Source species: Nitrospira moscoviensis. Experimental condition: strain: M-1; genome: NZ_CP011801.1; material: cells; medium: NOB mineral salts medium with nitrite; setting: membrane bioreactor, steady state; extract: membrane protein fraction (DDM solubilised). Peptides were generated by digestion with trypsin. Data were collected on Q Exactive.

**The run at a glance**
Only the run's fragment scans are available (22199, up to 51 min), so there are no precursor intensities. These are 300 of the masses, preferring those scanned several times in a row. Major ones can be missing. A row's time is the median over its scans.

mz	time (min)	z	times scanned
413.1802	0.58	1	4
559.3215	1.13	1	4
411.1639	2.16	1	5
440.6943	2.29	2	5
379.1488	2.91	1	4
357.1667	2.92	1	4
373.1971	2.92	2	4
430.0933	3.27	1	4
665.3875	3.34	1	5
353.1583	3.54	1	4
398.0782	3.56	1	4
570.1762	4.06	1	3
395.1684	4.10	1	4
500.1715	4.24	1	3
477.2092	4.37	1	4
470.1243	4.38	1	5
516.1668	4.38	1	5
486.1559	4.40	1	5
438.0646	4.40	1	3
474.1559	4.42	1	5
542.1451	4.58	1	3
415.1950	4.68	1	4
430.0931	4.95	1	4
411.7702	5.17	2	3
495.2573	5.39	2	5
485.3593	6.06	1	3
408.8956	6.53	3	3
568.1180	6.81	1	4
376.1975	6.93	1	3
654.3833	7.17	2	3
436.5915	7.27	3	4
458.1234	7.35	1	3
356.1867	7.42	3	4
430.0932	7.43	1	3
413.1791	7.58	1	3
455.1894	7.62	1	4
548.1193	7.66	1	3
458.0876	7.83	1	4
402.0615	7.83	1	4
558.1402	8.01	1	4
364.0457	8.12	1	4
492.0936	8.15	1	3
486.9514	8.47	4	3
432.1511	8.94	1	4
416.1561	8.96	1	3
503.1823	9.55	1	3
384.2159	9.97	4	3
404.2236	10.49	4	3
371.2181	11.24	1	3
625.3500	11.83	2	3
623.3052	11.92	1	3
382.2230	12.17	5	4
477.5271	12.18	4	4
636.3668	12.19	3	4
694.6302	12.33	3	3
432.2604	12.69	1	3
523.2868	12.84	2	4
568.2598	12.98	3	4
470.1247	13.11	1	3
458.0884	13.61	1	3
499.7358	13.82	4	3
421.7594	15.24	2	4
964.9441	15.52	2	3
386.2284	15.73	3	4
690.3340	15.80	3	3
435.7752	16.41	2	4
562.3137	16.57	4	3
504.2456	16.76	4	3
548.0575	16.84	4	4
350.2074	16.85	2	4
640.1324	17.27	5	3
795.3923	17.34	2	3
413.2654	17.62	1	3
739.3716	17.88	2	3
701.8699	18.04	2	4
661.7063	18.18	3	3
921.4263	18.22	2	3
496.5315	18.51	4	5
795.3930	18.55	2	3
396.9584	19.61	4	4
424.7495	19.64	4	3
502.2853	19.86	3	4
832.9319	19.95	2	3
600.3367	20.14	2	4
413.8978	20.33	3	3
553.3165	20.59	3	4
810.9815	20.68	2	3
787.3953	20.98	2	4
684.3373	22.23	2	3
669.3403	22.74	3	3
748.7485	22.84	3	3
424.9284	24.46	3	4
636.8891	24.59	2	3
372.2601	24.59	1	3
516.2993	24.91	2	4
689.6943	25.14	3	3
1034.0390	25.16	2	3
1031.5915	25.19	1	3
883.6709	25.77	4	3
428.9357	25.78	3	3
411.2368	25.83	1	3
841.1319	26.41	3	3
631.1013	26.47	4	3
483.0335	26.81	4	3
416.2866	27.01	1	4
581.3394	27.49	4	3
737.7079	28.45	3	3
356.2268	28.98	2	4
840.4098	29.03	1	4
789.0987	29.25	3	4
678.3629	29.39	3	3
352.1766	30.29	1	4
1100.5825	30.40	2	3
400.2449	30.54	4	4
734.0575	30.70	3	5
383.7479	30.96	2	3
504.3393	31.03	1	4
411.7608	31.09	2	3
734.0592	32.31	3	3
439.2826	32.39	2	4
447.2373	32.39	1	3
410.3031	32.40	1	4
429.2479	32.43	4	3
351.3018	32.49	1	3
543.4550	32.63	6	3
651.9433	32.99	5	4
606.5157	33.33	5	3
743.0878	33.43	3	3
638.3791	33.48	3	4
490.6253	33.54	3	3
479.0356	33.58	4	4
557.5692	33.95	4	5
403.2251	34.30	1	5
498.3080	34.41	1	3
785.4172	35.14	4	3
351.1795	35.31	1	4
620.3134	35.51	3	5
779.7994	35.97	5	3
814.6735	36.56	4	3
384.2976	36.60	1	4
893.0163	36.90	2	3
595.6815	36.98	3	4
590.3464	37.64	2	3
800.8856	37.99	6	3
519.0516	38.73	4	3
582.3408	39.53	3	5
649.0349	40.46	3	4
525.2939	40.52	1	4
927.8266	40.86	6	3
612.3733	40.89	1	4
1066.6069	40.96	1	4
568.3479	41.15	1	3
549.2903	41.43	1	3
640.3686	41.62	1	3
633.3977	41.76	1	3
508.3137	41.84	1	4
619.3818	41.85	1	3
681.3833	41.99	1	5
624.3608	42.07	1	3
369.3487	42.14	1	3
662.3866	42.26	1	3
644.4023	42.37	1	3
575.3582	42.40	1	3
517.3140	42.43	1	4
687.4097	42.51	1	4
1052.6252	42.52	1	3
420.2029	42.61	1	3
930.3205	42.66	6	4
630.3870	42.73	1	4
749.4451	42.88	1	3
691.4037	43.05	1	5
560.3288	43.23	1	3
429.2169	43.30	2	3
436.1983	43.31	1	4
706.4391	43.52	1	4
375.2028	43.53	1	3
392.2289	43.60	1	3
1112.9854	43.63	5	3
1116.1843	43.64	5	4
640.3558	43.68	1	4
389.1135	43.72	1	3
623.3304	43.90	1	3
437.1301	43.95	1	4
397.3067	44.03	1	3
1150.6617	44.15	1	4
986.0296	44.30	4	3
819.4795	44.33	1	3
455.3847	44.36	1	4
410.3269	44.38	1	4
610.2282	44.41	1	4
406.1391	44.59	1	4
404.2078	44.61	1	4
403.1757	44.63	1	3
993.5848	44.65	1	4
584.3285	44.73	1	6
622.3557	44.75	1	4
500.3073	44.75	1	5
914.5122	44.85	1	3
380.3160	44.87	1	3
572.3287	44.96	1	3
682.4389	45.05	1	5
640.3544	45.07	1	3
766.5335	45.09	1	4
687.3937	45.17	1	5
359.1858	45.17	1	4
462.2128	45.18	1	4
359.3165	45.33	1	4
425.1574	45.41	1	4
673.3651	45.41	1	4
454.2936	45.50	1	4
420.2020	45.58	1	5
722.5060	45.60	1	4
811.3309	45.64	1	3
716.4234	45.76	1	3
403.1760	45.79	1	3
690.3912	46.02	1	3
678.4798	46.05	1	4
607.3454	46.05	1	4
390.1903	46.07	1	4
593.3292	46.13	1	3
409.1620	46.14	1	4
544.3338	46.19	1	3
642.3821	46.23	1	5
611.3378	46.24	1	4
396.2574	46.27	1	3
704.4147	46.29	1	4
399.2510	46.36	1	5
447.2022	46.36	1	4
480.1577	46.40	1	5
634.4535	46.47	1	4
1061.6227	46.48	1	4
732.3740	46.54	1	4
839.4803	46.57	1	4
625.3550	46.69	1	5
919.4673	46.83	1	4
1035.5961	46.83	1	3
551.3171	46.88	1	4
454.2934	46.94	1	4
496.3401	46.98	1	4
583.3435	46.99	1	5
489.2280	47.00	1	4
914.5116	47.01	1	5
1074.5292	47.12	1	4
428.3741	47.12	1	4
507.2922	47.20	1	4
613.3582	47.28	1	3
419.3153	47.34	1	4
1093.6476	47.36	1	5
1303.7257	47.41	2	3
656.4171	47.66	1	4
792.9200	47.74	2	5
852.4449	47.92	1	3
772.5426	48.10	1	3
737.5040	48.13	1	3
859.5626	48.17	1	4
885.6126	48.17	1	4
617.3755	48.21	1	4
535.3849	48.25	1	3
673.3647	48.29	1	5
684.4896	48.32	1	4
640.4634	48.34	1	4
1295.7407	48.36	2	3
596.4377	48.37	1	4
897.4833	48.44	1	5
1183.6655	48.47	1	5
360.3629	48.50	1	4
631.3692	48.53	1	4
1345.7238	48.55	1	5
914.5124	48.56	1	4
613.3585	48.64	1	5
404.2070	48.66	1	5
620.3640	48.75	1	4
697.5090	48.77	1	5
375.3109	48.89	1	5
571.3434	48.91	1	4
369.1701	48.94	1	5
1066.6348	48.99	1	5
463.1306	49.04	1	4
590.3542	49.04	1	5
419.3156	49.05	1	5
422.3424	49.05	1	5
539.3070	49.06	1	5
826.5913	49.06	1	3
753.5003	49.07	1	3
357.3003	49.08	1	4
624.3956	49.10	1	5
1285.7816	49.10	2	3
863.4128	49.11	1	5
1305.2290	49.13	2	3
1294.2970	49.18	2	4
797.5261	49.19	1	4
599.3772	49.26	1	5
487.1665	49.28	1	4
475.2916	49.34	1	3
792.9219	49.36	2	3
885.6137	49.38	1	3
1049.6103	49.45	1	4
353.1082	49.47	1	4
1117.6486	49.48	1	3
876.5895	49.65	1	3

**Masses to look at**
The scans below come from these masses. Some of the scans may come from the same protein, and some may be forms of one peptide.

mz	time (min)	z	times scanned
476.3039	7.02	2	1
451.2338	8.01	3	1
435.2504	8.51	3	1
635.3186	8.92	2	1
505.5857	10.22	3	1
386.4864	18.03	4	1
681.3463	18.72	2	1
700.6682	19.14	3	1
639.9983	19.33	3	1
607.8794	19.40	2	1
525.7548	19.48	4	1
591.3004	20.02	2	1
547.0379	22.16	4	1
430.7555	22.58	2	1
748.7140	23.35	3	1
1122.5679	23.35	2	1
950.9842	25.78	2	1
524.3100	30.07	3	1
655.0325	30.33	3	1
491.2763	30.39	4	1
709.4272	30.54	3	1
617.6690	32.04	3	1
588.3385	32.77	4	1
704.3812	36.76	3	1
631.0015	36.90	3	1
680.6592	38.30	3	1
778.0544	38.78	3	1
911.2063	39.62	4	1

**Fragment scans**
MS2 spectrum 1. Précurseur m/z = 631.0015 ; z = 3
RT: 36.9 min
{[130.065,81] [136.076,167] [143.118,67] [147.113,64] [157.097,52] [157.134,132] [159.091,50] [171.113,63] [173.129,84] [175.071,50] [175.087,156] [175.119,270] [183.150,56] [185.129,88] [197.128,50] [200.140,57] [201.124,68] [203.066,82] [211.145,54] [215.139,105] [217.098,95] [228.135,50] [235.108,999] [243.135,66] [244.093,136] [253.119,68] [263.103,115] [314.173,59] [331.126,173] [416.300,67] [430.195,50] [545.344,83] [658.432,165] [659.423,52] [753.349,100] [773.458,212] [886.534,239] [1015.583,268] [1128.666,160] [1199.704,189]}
Interpreted peaks: 235.108 = a2, 175.119 = y1, 1015.583 = y8, 886.534 = y7, 773.458 = y6, 1199.704 = y10, 331.126 = int. SDQ, 658.432 = y5, 1128.666 = y9, 244.093 = int. DQ, 157.134 = int. AL-CO, 263.103 = b2, 215.139 = int. LE-CO, 185.129 = int. AL, 545.344 = y4, 203.066 = int. SD, 416.300 = y3, 143.118 = int. VA-CO, 243.135 = int. LE, 171.113 = int. VA, 314.173 = int. ALE, 200.140 = y3-NH3++, 228.135 = int. QV, 430.195 = int. SDQV, 175.071 = int. SD-CO
Proposed peptide: DFSDQVALEIDLEIKR
Match probability: 0.99
Next best: none in contention
Source protein: ATP-dependent zinc metalloprotease FtsH (ftsH, A0A0K2GB75)

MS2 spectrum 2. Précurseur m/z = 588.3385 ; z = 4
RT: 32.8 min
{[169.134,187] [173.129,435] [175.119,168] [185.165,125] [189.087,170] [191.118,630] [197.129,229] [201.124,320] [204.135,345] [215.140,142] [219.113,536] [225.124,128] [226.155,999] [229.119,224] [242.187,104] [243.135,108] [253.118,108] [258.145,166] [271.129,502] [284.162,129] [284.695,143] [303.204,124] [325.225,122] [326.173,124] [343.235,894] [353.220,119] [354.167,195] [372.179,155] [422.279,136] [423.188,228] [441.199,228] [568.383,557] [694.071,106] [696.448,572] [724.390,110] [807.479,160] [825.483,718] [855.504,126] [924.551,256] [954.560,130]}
Interpreted peaks: 226.155 = int. PK, 343.235 = y3, 825.483 = y8, 696.448 = y7, 568.383 = y5, 271.129 = b2, 173.129 = int. SL-CO, 201.124 = int. SL, 924.551 = y9, 197.129 = int. PV, 441.199 = b4-H2O, 229.119 = int. DL, 354.167 = b3-H2O, 169.134 = int. PV-CO, 189.087 = int. TS, 258.145 = int. KE, 807.479 = y8-H2O, 372.179 = b3, 284.695 = y5++, 215.140 = int. LT, 422.279 = int. PKPV, 325.225 = y3-H2O, 724.390 = b7-H2O, 243.135 = a2, 253.118 = b2-H2O, 694.071 = y20+++, 242.187 = int. LK
Proposed peptide: [+27.9949]-ELTSLGLKEAKDLVEGAPKPVK
Match probability: 0.35
Next best: none in contention
Source protein: Multifunctional fusion protein (rplJL, A0A0K2G9H7), if the peptide is right

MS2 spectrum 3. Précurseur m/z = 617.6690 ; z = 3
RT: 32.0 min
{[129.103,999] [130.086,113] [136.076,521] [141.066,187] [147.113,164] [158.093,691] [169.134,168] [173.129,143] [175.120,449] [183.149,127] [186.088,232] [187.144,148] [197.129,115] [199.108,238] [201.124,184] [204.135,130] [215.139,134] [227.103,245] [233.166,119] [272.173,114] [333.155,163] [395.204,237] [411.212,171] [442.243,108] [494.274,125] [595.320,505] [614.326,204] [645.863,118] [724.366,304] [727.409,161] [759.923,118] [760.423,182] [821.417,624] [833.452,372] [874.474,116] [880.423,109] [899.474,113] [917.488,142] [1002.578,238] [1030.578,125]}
Interpreted peaks: 158.093 = a2, 821.417 = y7, 136.076 = imm. Y, 595.320 = y5, 175.120 = y1, 833.452 = y14++, 724.366 = y6, 227.103 = int. PE, 1002.578 = a9, 199.108 = int. PE-CO, 395.204 = y3, 186.088 = b2, 201.124 = int. LS, 760.423 = y13++ 13C, 411.212 = y7++, 333.155 = b3, 173.129 = int. LS-CO, 917.488 = b8, 1030.578 = b9, 494.274 = y4, 645.863 = y11++, 759.923 = y13++, 899.474 = b8-H2O
Proposed peptide: NAFLDRLSLPETVYGR
Match probability: 0.90
Next best: none in contention
Source protein: Uncharacterized protein (NITMOv2_1768, A0A0K2GB67)

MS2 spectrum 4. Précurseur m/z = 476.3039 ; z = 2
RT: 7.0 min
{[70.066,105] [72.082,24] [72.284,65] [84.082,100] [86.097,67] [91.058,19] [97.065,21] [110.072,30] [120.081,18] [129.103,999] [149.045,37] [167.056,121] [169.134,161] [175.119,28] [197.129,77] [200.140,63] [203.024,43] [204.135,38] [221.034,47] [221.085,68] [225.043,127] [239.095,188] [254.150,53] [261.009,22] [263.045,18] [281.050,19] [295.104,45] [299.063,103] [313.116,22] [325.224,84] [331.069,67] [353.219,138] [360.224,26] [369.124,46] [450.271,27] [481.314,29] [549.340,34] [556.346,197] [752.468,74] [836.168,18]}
Interpreted peaks: 556.346 = y6, 70.066 = imm. P, 84.082 = imm. K-NH3, 752.468 = y8, 200.140 = b2, 204.135 = y2, 360.224 = y4, 72.082 = imm. V
Proposed peptide: AKPVPVGVKG
Match probability: 0.90
Next best: none in contention
Source protein: Protein TolQ (tolQ, A0A0K2GHI7)

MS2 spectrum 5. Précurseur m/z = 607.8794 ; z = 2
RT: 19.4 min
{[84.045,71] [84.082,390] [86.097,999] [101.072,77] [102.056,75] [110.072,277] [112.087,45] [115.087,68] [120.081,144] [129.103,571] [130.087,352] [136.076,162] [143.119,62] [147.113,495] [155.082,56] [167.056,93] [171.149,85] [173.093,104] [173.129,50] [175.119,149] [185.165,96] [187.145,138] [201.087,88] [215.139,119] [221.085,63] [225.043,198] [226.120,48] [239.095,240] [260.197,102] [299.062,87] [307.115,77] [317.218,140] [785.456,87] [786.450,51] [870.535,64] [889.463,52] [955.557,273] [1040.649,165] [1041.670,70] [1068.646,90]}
Interpreted peaks: 86.097 = imm. L/I, 129.103 = y1-H2O, 147.113 = y1, 84.082 = imm. K-NH3, 130.087 = y1-NH3, 955.557 = b9, 1040.649 = a10, 317.218 = y3, 260.197 = y2, 1068.646 = b10, 785.456 = b7, 171.149 = a2, 102.056 = imm. E, 84.045 = imm. E-H2O, 112.087 = imm. R-NH3
Proposed peptide: VVRELTSLGLK
Match probability: 0.90
Next best: none in contention
Source protein: Multifunctional fusion protein (rplJL, A0A0K2G9H7)

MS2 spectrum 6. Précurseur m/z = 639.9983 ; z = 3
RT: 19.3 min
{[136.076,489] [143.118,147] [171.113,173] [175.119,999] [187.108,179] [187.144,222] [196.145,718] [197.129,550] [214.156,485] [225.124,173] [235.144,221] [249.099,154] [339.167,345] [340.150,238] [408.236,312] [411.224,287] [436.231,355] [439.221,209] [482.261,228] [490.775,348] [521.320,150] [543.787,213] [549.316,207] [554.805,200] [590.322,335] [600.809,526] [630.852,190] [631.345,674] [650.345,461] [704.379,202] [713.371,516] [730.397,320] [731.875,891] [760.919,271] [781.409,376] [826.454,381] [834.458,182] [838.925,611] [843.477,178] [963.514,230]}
Interpreted peaks: 175.119 = y1, 731.875 = y14++, 838.925 = y16++, 600.809 = y12++, 136.076 = imm. Y, 214.156 = a2, 650.345 = y13++, 781.409 = y15++, 339.167 = b3-H2O, 340.150 = b3-NH3, 543.787 = y11++, 439.221 = b4-NH3, 225.124 = b2-NH3
Proposed peptide: QIDVYVNGPGSGRESAIR
Match probability: 0.90
Next best: none in contention
Source protein: Small ribosomal subunit protein uS11 (rpsK, A0A0K2G9W5)

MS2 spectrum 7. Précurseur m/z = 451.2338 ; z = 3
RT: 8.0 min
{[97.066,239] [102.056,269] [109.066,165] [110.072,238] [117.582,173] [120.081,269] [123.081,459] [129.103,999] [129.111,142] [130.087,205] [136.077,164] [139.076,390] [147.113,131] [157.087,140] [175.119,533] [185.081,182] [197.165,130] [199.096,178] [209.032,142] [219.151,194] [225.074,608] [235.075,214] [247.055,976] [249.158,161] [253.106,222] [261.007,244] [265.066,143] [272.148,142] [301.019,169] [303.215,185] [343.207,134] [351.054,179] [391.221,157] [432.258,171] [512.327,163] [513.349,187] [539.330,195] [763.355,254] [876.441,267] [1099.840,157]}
Interpreted peaks: 175.119 = y1, 102.056 = imm. E, 876.441 = y7, 763.355 = y6, 303.215 = y2, 432.258 = y3, 272.148 = y4-H2O++
Proposed peptide: KSM[+15.9949]ILSDEEKR
Match probability: 0.75
Next best: none in contention
Source protein: ATP-dependent zinc metalloprotease FtsH (ftsH, A0A0K2GB75), if the peptide is right

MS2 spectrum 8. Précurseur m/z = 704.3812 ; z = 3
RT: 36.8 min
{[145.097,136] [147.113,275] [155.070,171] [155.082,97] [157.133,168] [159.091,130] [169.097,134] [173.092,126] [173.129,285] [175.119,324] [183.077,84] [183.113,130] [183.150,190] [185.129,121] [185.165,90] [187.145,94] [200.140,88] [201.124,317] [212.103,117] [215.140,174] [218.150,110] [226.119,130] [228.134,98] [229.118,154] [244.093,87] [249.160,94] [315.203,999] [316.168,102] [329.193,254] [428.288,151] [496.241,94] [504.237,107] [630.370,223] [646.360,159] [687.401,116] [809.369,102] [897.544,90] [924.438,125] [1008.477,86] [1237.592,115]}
Interpreted peaks: 315.203 = y3, 201.124 = y2-NH3, 147.113 = y1, 157.133 = int. LA-CO, 646.360 = y6, 229.118 = int. VE, 428.288 = y4, 145.097 = a2, 169.097 = int. PA, 173.092 = b2, 185.129 = int. LA, 1237.592 = b11, 218.150 = y2, 809.369 = b7, 155.082 = b2-H2O, 496.241 = b9-H2O++, 200.140 = y2-H2O
Proposed peptide: TAFRMDSVTVELLAM[+15.9949]LPAK via the M+2 peak
Match probability: 0.85
Next best: none in contention
Source protein: Protein TolQ (tolQ, A0A0K2GHI7)

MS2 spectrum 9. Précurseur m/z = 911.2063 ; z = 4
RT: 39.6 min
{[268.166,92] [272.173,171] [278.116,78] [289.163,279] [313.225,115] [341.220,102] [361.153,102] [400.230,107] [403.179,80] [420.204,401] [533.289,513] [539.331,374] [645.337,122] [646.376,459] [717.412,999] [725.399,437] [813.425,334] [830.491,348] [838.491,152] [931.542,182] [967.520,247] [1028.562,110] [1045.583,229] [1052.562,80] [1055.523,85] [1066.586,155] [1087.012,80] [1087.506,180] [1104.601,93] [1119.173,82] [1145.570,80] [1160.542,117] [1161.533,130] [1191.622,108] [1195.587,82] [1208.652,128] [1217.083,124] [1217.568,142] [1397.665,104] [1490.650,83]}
Interpreted peaks: 717.412 = y7, 533.289 = y5, 646.376 = y6, 420.204 = y4, 830.491 = y8, 813.425 = b8-NH3, 289.163 = y3, 1045.583 = y10, 931.542 = y9, 1087.506 = b19++ 13C, 1208.652 = y11, 1217.083 = b21++, 1160.542 = b20++, 313.225 = a4, 1191.622 = y11-NH3, 1397.665 = b13-NH3, 341.220 = b4, 403.179 = y4-NH3, 1087.012 = b19++, 278.116 = int. NY
Proposed peptide: ALGVTM[+15.9949]QLPTDDRHNYSQEFLYNTLAILMGGR via the M+1 peak
Match probability: 0.85
Next best: none in contention
Source protein: ATP-dependent zinc metalloprotease FtsH (ftsH, A0A0K2GB75)

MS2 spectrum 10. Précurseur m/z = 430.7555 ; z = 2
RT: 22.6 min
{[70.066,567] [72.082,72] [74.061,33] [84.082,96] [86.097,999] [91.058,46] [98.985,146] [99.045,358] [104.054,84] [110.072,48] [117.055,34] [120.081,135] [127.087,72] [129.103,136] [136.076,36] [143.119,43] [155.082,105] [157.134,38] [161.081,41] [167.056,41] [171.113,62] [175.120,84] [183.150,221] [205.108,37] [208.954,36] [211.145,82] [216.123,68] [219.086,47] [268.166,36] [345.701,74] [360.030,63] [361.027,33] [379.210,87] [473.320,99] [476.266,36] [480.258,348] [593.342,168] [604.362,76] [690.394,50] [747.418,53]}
Interpreted peaks: 86.097 = imm. L/I, 70.066 = imm. P, 480.258 = y4, 183.150 = int. PL-CO, 593.342 = y5, 120.081 = imm. F, 155.082 = int. GP, 379.210 = y3, 175.120 = y1, 211.145 = int. PL, 345.701 = y6++, 127.087 = int. GP-CO, 171.113 = b2, 747.418 = y7, 690.394 = y6, 143.119 = a2, 268.166 = b3, 74.061 = imm. T
Proposed peptide: LGPLTFGR
Match probability: 0.99
Next best: none in contention
Source protein: ATP-dependent zinc metalloprotease FtsH (ftsH, A0A0K2GB75)

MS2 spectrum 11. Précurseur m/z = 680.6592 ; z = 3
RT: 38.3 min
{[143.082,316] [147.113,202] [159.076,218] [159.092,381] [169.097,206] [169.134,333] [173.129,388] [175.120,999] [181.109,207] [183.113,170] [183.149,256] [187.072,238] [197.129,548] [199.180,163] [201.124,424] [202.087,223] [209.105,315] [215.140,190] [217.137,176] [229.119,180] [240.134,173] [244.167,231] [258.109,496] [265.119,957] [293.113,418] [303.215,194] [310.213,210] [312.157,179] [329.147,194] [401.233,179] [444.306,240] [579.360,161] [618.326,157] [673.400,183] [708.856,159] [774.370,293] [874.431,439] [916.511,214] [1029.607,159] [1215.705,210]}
Interpreted peaks: 175.120 = y1, 265.119 = a2, 874.431 = y14++, 293.113 = b2, 774.370 = y12++, 444.306 = y3, 401.233 = y6++, 708.856 = y11++
Proposed peptide: YESLMEELEDLEDLRR
Match probability: 0.90
Next best: none in contention
Source protein: Uncharacterized protein (NITMOv2_1737, A0A0K2GC16)

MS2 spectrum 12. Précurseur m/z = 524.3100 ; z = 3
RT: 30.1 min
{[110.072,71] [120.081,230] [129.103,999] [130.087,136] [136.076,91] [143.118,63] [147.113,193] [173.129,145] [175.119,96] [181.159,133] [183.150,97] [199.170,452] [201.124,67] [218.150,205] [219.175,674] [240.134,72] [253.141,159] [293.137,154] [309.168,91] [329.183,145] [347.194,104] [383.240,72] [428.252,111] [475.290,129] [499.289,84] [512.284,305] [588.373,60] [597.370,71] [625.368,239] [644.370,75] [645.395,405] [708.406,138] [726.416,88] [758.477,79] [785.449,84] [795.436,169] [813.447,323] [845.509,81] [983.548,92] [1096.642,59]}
Interpreted peaks: 129.103 = y1-H2O, 645.395 = y6, 813.447 = b7, 512.284 = b4, 625.368 = b5, 218.150 = y2, 147.113 = y1, 795.436 = b7-H2O, 329.183 = y3-H2O, 708.406 = b6-H2O, 130.087 = y1-NH3, 475.290 = y4, 428.252 = int. GLKE, 347.194 = y3, 983.548 = b9, 726.416 = b6, 785.449 = a7, 845.509 = y8, 758.477 = y7, 383.240 = b3, 597.370 = a5, 201.124 = y2-NH3, 588.373 = y5, 1096.642 = b10
Proposed peptide: [+27.9949]-VVRELTSLGLKEAK
Match probability: 0.90
Next best: none in contention
Source protein: Multifunctional fusion protein (rplJL, A0A0K2G9H7)

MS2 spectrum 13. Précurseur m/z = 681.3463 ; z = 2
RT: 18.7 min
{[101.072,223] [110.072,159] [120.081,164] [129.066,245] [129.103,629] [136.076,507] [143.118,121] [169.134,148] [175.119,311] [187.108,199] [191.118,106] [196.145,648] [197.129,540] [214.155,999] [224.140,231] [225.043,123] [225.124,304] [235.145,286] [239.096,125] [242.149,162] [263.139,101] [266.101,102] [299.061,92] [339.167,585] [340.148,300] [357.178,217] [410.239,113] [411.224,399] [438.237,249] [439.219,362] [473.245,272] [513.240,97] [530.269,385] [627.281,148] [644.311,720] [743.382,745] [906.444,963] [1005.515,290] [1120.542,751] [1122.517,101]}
Interpreted peaks: 214.155 = a2, 906.444 = y9, 1120.542 = y11, 743.382 = y8, 644.311 = y7, 339.167 = b3-H2O, 136.076 = imm. Y, 530.269 = y6, 439.219 = b4-NH3, 175.119 = y1, 225.124 = b2-NH3, 340.148 = b3-NH3, 1005.515 = y10, 235.145 = int. VY-CO, 473.245 = y5, 438.237 = b4-H2O, 224.140 = b2-H2O, 101.072 = a1, 357.178 = b3, 242.149 = b2, 627.281 = y7-NH3, 263.139 = int. VY, 513.240 = y6-NH3
Proposed peptide: QIDVYVNGPGSGR
Match probability: 0.99
Next best: none in contention
Source protein: Small ribosomal subunit protein uS11 (rpsK, A0A0K2G9W5)

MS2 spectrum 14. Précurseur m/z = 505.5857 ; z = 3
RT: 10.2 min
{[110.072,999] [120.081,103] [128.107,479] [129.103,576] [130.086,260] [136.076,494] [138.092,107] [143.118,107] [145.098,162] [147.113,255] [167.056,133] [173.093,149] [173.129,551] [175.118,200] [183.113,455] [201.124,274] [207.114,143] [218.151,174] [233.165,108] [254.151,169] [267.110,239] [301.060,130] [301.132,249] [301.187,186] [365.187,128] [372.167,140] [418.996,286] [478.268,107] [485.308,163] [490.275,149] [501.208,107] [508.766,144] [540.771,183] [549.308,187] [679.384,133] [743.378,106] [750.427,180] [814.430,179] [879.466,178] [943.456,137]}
Interpreted peaks: 110.072 = imm. H, 129.103 = y1-H2O, 173.129 = a2, 136.076 = imm. Y, 183.113 = b2-H2O, 201.124 = b2, 130.086 = y1-NH3, 147.113 = y1, 301.132 = int. YH, 267.110 = int. HE, 549.308 = y5, 301.187 = y3-CH4SO, 540.771 = y10++, 750.427 = y8-CH4SO, 814.430 = y8, 879.466 = y9-CH4SO, 218.151 = y2, 254.151 = b3-H2O, 485.308 = y5-CH4SO, 145.098 = int. TA-CO, 173.093 = int. TA, 508.766 = y10-CH4SO++, 372.167 = int. AYH, 943.456 = y9, 365.187 = y3, 478.268 = y4, 501.208 = int. AYHE, 743.378 = y7
Proposed peptide: VTAYHEAGHALM[+15.9949]AK
Match probability: 0.99
Next best: none in contention
Source protein: ATP-dependent zinc metalloprotease FtsH (ftsH, A0A0K2GB75)

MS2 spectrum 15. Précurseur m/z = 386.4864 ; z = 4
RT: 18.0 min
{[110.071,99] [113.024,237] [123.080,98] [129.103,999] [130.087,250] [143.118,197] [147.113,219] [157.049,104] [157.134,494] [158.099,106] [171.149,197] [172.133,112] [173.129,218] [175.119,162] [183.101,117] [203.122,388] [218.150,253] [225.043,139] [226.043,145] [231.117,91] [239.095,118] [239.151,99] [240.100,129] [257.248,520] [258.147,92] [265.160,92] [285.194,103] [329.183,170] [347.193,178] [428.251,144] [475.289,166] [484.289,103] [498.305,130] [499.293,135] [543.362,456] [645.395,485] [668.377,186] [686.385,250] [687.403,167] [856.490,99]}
Relative to scan 12, this peptide measures about 27.99 Da lighter. Shared peaks include that scan's y1, y2, y3, y4 and y6. Shifted by that mass: scan 12's b4 to 484.289.
Interpreted peaks: 129.103 = y1-H2O, 645.395 = y6, 218.150 = y2, 130.087 = y1-NH3, 147.113 = y1, 171.149 = a2, 347.193 = y3, 329.183 = y3-H2O, 475.289 = y4, 428.251 = int. GLKE, 498.305 = int. VREL, 484.289 = b4, 258.147 = int. SLG
Proposed peptide: VVRELTSLGLKEAK
Match probability: 0.90
Next best: none in contention
Source protein: Multifunctional fusion protein (rplJL, A0A0K2G9H7)

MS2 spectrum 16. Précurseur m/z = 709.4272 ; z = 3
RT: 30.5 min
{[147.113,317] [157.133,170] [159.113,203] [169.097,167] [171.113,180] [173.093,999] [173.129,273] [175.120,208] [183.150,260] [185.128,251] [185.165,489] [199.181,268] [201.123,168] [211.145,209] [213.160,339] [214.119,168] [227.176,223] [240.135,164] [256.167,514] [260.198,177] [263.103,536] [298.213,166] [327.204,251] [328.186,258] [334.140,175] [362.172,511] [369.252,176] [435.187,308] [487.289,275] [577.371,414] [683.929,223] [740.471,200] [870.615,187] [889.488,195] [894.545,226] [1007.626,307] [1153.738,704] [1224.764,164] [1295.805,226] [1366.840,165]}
Interpreted peaks: 173.093 = b2, 1153.738 = y10, 256.167 = int. LAA, 362.172 = int. FDV, 577.371 = y10++, 147.113 = y1, 435.187 = b4, 328.186 = int. DVI, 327.204 = int. LAAA, 1295.805 = y12, 683.929 = y13++, 740.471 = y14++, 870.615 = y7, 260.198 = y2, 369.252 = int. ILAA, 334.140 = int. AFD, 214.119 = int. AAA, 298.213 = int. ILA, 1366.840 = y13, 1224.764 = y11, 240.135 = int. AAP
Proposed peptide: TAFDVILAAAPADKKIQIIK
Match probability: 0.99
Next best: none in contention
Source protein: Multifunctional fusion protein (rplJL, A0A0K2G9H7)

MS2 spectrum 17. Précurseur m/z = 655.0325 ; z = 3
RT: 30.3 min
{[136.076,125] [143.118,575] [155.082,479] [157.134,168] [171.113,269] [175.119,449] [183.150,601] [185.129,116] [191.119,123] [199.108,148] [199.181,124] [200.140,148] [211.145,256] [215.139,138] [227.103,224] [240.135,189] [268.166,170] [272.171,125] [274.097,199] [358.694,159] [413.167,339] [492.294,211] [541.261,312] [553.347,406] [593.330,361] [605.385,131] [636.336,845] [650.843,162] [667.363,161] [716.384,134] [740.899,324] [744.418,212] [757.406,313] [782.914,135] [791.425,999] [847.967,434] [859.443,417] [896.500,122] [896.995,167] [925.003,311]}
Interpreted peaks: 791.425 = y13++, 143.118 = a2, 175.119 = y1, 847.967 = y14++, 740.899 = y12++, 925.003 = y16++, 171.113 = b2, 492.294 = y4, 268.166 = b3, 896.995 = y15++ 13C, 667.363 = y11++, 782.914 = y13-NH3++, 896.500 = y15++
Proposed peptide: LGPLTFGRKEEEIFLGR via the M+1 peak
Match probability: 0.99
Next best: none in contention
Source protein: ATP-dependent zinc metalloprotease FtsH (ftsH, A0A0K2GB75)

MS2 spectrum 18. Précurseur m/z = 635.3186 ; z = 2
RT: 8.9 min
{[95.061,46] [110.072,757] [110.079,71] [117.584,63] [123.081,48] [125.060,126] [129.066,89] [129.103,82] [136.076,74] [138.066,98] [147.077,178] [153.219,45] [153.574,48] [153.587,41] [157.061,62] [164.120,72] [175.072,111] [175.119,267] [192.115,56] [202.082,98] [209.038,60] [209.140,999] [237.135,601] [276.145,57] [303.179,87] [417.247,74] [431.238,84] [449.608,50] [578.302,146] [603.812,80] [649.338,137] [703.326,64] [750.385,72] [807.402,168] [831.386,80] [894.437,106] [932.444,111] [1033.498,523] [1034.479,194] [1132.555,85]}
Interpreted peaks: 209.140 = a2, 110.072 = imm. H, 237.135 = b2, 1033.498 = y10, 175.119 = y1, 932.444 = y9, 129.066 = int. GA, 1132.555 = y11, 831.386 = y8, 417.247 = y3, 703.326 = y6
Proposed peptide: HVTTGAGNDLER
Match probability: 0.90
Next best: none in contention
Source protein: ATP-dependent zinc metalloprotease FtsH (ftsH, A0A0K2GB75)

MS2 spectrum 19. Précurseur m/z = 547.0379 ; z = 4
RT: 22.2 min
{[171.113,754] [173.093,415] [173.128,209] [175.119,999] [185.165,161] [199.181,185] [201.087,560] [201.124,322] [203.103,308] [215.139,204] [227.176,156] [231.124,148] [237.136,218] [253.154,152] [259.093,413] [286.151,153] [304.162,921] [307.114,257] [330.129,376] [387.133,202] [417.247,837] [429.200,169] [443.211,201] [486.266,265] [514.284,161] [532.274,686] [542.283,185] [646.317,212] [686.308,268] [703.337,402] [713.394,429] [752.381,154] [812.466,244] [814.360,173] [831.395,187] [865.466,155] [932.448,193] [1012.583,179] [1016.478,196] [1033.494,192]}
Compared with scan 18, this peptide measures about 915.50 Da heavier. Recurring here: that scan's y1, y3, y6, y8, y9 and y10.
Interpreted peaks: 175.119 = y1, 304.162 = y2, 417.247 = y3, 171.113 = b2, 532.274 = y4, 201.087 = int. AE, 173.093 = int. AE-CO, 259.093 = int. EE, 703.337 = y6, 330.129 = int. AEE, 201.124 = int. VT, 203.103 = int. TT, 686.308 = y6-NH3, 237.136 = int. HV, 646.317 = y5, 173.128 = int. VT-CO, 932.448 = y9, 1033.494 = y10, 831.395 = y8, 542.283 = b5, 429.200 = b4, 514.284 = a5, 286.151 = y2-H2O
Proposed peptide: VAEELVFKHVTTGAGNDLER
Match probability: 0.99
Next best: none in contention
Source protein: ATP-dependent zinc metalloprotease FtsH (ftsH, A0A0K2GB75)

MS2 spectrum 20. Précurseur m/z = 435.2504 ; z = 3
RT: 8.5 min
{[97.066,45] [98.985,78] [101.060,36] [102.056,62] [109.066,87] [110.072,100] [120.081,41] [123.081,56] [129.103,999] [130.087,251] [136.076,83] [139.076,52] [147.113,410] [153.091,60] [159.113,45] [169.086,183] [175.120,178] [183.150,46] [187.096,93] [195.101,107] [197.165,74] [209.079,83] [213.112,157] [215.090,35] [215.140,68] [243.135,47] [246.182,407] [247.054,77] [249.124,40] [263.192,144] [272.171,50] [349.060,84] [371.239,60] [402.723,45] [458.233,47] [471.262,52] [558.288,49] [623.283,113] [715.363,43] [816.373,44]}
Interpreted peaks: 129.103 = y1-H2O, 147.113 = y1, 246.182 = y2, 130.087 = y1-NH3, 102.056 = imm. E, 715.363 = b7
Proposed peptide: KLEESGAKVDVK via the M+1 peak
Match probability: 0.80
Next best: none in contention
Source protein: Multifunctional fusion protein (rplJL, A0A0K2G9H7), if the peptide is right

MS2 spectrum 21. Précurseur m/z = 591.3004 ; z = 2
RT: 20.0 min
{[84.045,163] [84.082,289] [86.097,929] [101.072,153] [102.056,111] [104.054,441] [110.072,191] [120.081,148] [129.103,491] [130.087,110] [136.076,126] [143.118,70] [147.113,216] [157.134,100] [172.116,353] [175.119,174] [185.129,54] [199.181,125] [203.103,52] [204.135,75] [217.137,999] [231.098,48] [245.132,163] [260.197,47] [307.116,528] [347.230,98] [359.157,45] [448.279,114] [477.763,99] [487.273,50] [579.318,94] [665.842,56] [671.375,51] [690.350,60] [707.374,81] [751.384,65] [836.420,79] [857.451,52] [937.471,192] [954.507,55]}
Interpreted peaks: 217.137 = a2, 86.097 = imm. L/I, 129.103 = y1-H2O, 104.054 = imm. M, 84.082 = imm. K-NH3, 147.113 = y1, 937.471 = y8, 245.132 = b2, 84.045 = imm. E-H2O, 101.072 = imm. Q, 448.279 = y4, 102.056 = imm. E, 130.087 = y1-NH3, 347.230 = y3, 579.318 = y5, 707.374 = y6, 836.420 = y7, 690.350 = y6-NH3, 203.103 = int. TE-CO, 231.098 = int. TE, 260.197 = y2, 359.157 = int. TEQ
Proposed peptide: MLTEQMTSLK
Match probability: 0.99
Next best: none in contention
Source protein: ATP-dependent zinc metalloprotease FtsH (ftsH, A0A0K2GB75)

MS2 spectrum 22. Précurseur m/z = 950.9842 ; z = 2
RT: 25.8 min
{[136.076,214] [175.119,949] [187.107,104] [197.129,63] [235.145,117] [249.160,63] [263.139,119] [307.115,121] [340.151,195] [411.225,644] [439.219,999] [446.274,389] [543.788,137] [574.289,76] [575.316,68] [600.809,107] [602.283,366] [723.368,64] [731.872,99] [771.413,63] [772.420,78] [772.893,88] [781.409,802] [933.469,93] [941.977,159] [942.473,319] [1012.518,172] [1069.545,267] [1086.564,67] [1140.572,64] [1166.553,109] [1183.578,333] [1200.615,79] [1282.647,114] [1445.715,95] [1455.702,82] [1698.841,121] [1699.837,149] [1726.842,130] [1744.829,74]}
Compared with scan 6, the neutral mass is about 17.02 Da lighter. Shared peaks include scan 6's y1, y11++, y12++, y14++ and y15++.
Interpreted peaks: 439.219 = b4, 175.119 = y1, 781.409 = y15++, 411.225 = a4, 446.274 = y4, 602.283 = b5, 1183.578 = y12-NH3, 942.473 = prec-NH3++, 1069.545 = y11-NH3, 136.076 = imm. Y, 340.151 = b3, 1012.518 = y10-NH3, 941.977 = prec-H2O++, 1699.837 = a17 13C, 543.788 = y11++, 1726.842 = b17, 1698.841 = a17, 263.139 = int. VY, 235.145 = int. VY-CO, 1282.647 = y13-NH3, 600.809 = y12++, 731.872 = y14++, 1445.715 = y14-NH3, 772.893 = y15-NH3++, 1455.702 = b14, 1200.615 = y12, 574.289 = a5, 575.316 = y5, 1086.564 = y11, 723.368 = y14-NH3++, 197.129 = a2, 771.413 = y7-NH3
Proposed peptide: [-17.0265]-QIDVYVNGPGSGRESAIR
Match probability: 0.90
Next best: none in contention
Source protein: Small ribosomal subunit protein uS11 (rpsK, A0A0K2G9W5)

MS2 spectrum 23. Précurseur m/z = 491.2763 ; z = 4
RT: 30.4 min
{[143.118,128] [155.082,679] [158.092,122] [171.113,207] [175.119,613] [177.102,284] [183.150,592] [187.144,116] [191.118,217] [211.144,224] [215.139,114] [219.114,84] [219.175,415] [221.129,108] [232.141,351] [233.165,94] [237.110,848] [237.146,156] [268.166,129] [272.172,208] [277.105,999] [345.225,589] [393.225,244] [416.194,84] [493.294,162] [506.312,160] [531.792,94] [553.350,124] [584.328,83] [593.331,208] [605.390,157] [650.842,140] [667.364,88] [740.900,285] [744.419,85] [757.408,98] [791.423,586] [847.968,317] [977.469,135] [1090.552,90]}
Relative to scan 10, the neutral mass is about 1101.58 Da heavier. Shared peaks include scan 10's b2, b3 and y1.
Interpreted peaks: 175.119 = y1, 345.225 = y3, 791.423 = y13++, 232.141 = y2, 847.968 = y14++, 740.900 = y12++, 171.113 = b2, 268.166 = b3, 143.118 = a2, 158.092 = y1-NH3, 667.364 = y11++
Proposed peptide: LGPLTFGRKEEEIFLGR
Match probability: 0.99
Next best: none in contention
Source protein: ATP-dependent zinc metalloprotease FtsH (ftsH, A0A0K2GB75)

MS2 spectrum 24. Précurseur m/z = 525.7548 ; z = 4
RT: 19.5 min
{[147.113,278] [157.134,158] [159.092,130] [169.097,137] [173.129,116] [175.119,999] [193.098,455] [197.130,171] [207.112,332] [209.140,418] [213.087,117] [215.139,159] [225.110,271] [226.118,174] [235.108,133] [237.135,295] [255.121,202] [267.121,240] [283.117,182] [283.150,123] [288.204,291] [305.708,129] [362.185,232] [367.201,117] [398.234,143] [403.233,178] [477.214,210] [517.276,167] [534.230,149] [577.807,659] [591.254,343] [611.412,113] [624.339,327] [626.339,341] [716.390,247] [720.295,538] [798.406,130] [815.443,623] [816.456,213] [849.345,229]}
Interpreted peaks: 175.119 = y1, 577.807 = y9++, 720.295 = b7, 209.140 = int. HV-CO, 591.254 = b6, 626.339 = y10++, 207.112 = b2-H2O, 237.135 = int. HV, 362.185 = b3, 849.345 = b8, 477.214 = b4, 403.233 = y3, 197.130 = a2, 534.230 = b5, 398.234 = y6++
Proposed peptide: [-17.0265]-QLHDGGEEPPFDRHVVER
Match probability: 0.99
Next best: none in contention
Source protein: Protein TolQ (tolQ, A0A0K2GHI7)

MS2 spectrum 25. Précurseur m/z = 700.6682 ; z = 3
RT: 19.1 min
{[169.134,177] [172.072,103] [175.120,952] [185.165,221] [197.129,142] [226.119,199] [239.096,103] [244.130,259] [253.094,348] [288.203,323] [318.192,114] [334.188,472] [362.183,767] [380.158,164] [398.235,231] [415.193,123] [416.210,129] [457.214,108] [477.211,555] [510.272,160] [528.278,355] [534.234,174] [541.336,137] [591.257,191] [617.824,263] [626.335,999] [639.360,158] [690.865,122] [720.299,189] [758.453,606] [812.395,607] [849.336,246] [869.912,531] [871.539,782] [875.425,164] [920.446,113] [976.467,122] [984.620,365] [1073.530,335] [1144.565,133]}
The same neutral mass as scan 24, at another charge and at about the same time. The peaks in common include scan 24's b4, b5, b6, b7, b8, y1, y6++ and y10++.
Interpreted peaks: 626.335 = y10++, 175.120 = y1, 362.183 = b3, 812.395 = y14++, 477.211 = b4, 869.912 = y15++, 334.188 = a3, 253.094 = int. HD, 617.824 = y10-NH3++, 849.336 = b8, 398.235 = y6++, 591.257 = b6, 720.299 = b7, 534.234 = b5, 639.360 = y5, 197.129 = a2, 690.865 = y11++
Proposed peptide: [-17.0265]-QLHDGGEEPPFDRHVVER
Match probability: 0.99
Next best: none in contention
Source protein: Protein TolQ (tolQ, A0A0K2GHI7)
Apparently also in the isolation window: HKEGYFPVAPTDTQQDIR, 3+, precursor 701.35. Ions: 288.203 = y2, 875.425 = y7, 976.467 = y8, 1073.530 = y9, 1144.565 = y10

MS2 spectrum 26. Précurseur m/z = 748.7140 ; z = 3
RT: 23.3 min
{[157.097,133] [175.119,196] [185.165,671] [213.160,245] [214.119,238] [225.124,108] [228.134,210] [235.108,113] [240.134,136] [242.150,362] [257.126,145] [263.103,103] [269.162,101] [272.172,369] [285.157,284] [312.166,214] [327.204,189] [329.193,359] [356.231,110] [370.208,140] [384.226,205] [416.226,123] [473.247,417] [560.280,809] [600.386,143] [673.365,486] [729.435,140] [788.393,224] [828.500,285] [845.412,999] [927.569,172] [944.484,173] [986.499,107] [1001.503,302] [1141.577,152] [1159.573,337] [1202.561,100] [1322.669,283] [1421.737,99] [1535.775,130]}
Interpreted peaks: 845.412 = y9, 560.280 = y6, 673.365 = y7, 473.247 = y5, 242.150 = b2, 329.193 = y3, 1159.573 = y13, 1001.503 = y11, 214.119 = int. GVG, 788.393 = y8, 312.166 = y3-NH3, 175.119 = y1, 944.484 = y10, 257.126 = int. QQ, 370.208 = b3, 157.097 = int. GV, 416.226 = y4, 225.124 = b2-NH3, 986.499 = b11
Proposed peptide: LQQGASGSSLGVGTGVGDISGSPGR
Match probability: 0.99
Next best: none in contention
Source protein: Uncharacterized protein (NITMOv2_1768, A0A0K2GB67)
Apparently also in the isolation window: IVGGVAVINVGAATETEMKEKK, 3+, precursor 748.75. Ions: 213.160 = b2, 327.204 = b4, 1322.669 = y12, 1421.737 = y13, 1535.775 = y14

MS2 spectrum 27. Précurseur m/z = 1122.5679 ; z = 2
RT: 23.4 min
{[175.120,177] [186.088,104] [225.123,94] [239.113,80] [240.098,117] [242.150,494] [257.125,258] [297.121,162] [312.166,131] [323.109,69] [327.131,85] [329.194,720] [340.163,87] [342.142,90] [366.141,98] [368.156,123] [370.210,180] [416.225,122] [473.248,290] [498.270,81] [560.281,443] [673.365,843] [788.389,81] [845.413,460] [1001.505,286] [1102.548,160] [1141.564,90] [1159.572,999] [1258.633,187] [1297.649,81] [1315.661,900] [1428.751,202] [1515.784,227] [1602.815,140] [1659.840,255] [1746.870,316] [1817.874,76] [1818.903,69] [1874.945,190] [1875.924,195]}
Same neutral mass as scan 26, in a different charge state and at about the same time. The peaks in common include that scan's y4, y5, y6, y7, y8, y9, y11 and y13.
Interpreted peaks: 1159.572 = y13, 1315.661 = y15, 673.365 = y7, 329.194 = y3, 242.150 = b2, 845.413 = y9, 560.281 = y6, 1746.870 = y20, 473.248 = y5, 1001.505 = y11, 257.125 = int. QQ, 1659.840 = y19, 1515.784 = y17, 1428.751 = y16, 1874.945 = y22, 1258.633 = y14, 370.210 = b3, 175.120 = y1, 1102.548 = y12, 1602.815 = y18, 312.166 = y3-NH3, 416.225 = y4, 186.088 = int. QG, 225.123 = b2-NH3, 1141.564 = y13-H2O, 1297.649 = y15-H2O, 788.389 = y8, 498.270 = b5
Proposed peptide: LQQGASGSSLGVGTGVGDISGSPGR
Match probability: 0.99
Next best: none in contention
Source protein: Uncharacterized protein (NITMOv2_1768, A0A0K2GB67)

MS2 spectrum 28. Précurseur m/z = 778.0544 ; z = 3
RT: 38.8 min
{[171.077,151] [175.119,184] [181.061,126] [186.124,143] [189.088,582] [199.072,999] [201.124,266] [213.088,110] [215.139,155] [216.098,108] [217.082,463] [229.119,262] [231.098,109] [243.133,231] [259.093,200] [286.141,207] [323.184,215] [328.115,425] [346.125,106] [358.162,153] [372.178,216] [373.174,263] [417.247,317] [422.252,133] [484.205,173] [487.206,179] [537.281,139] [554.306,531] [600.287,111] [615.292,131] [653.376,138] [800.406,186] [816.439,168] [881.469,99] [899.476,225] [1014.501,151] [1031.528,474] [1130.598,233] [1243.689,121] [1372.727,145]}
Interpreted peaks: 199.072 = b2-H2O, 189.088 = a2, 554.306 = y5, 1031.528 = y9, 217.082 = b2, 328.115 = b3-H2O, 417.247 = y4, 201.124 = int. LD-CO, 373.174 = int. SGLD, 229.119 = int. LD, 1130.598 = y10, 243.133 = int. LE, 372.178 = int. LEE, 323.184 = int. HGK, 286.141 = int. GLD, 259.093 = int. EE, 487.206 = int. DLEE, 816.439 = y7, 215.139 = int. LE-CO, 358.162 = int. DLE, 1014.501 = y9-NH3, 1372.727 = y12, 186.124 = int. GK, 537.281 = y5-NH3, 653.376 = y6, 422.252 = int. VHGK, 1243.689 = y11, 213.088 = int. TE-H2O, 231.098 = int. TE, 216.098 = int. SQ, 346.125 = b3
Proposed peptide: DTESGLDLEELVSQYVHGKVN
Match probability: 0.99
Next best: none in contention
Source protein: Putative ABC transporter, periplasmic binding component, ATP-dependent toluene efflux transporter (yrbD, A0A0K2G8H8)

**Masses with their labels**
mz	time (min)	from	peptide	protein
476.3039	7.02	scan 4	AKPVPVGVKG	tolQ
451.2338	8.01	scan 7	KSM[+15.9949]ILSDEEKR (uncertain)	ftsH, if the peptide is right
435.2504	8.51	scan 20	KLEESGAKVDVK via the M+1 peak (uncertain)	rplJL, if the peptide is right
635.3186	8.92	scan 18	HVTTGAGNDLER	ftsH
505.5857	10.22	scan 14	VTAYHEAGHALM[+15.9949]AK	ftsH
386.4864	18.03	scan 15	VVRELTSLGLKEAK	rplJL
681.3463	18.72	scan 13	QIDVYVNGPGSGR	rpsK
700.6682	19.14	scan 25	[-17.0265]-QLHDGGEEPPFDRHVVER	tolQ
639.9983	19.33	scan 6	QIDVYVNGPGSGRESAIR	rpsK
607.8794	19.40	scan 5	VVRELTSLGLK	rplJL
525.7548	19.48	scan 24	[-17.0265]-QLHDGGEEPPFDRHVVER	tolQ
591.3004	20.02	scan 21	MLTEQMTSLK	ftsH
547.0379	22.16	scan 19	VAEELVFKHVTTGAGNDLER	ftsH
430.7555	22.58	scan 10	LGPLTFGR	ftsH
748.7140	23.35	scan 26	LQQGASGSSLGVGTGVGDISGSPGR	Uncharacterized protein (A0A0K2GB67)
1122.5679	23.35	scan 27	LQQGASGSSLGVGTGVGDISGSPGR	Uncharacterized protein (A0A0K2GB67)
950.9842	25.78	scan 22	[-17.0265]-QIDVYVNGPGSGRESAIR	rpsK
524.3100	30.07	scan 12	[+27.9949]-VVRELTSLGLKEAK	rplJL
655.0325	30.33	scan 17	LGPLTFGRKEEEIFLGR via the M+1 peak	ftsH
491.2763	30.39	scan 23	LGPLTFGRKEEEIFLGR	ftsH
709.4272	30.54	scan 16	TAFDVILAAAPADKKIQIIK	rplJL
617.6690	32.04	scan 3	NAFLDRLSLPETVYGR	Uncharacterized protein (A0A0K2GB67)
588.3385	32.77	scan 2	[+27.9949]-ELTSLGLKEAKDLVEGAPKPVK (only a guess)	rplJL, if the peptide is right
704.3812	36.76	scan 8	TAFRMDSVTVELLAM[+15.9949]LPAK via the M+2 peak	tolQ
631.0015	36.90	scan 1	DFSDQVALEIDLEIKR	ftsH
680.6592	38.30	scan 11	YESLMEELEDLEDLRR	Uncharacterized protein (A0A0K2GC16)
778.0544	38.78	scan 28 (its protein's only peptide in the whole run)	DTESGLDLEELVSQYVHGKVN	yrbD (rests on one peptide)
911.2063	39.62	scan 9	ALGVTM[+15.9949]QLPTDDRHNYSQEFLYNTLAILMGGR via the M+1 peak	ftsH

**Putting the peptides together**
- Scans 1, 9, 10, 14, 17, 18, 19, 21 and 23: 8 peptides of ATP-dependent zinc metalloprotease FtsH (ftsH, A0A0K2GB75). These scans cover residues 412-425, 444-495, 513-529, 536-551 and 563-572 of its 603 residues. Scan 7 may belong here too.
- Scans 3, 26 and 27: 2 peptides of Uncharacterized protein (NITMOv2_1768, A0A0K2GB67). These scans cover residues 26-50 and 57-72 of its 248 residues.
- Scans 4, 8, 24 and 25: 3 peptides of Protein TolQ (tolQ, A0A0K2GHI7). These scans cover residues 94-111 and 203-231 of its 231 residues.
- Scans 5, 12, 15 and 16: 3 peptides of Multifunctional fusion protein (rplJL, A0A0K2G9H7). These scans cover residues 243-276 of its 312 residues. Scans 2 and 20 may belong here too.
- Scans 6, 13 and 22: 2 peptides of Small ribosomal subunit protein uS11 (rpsK, A0A0K2G9W5). These scans cover residues 79-96 of its 127 residues.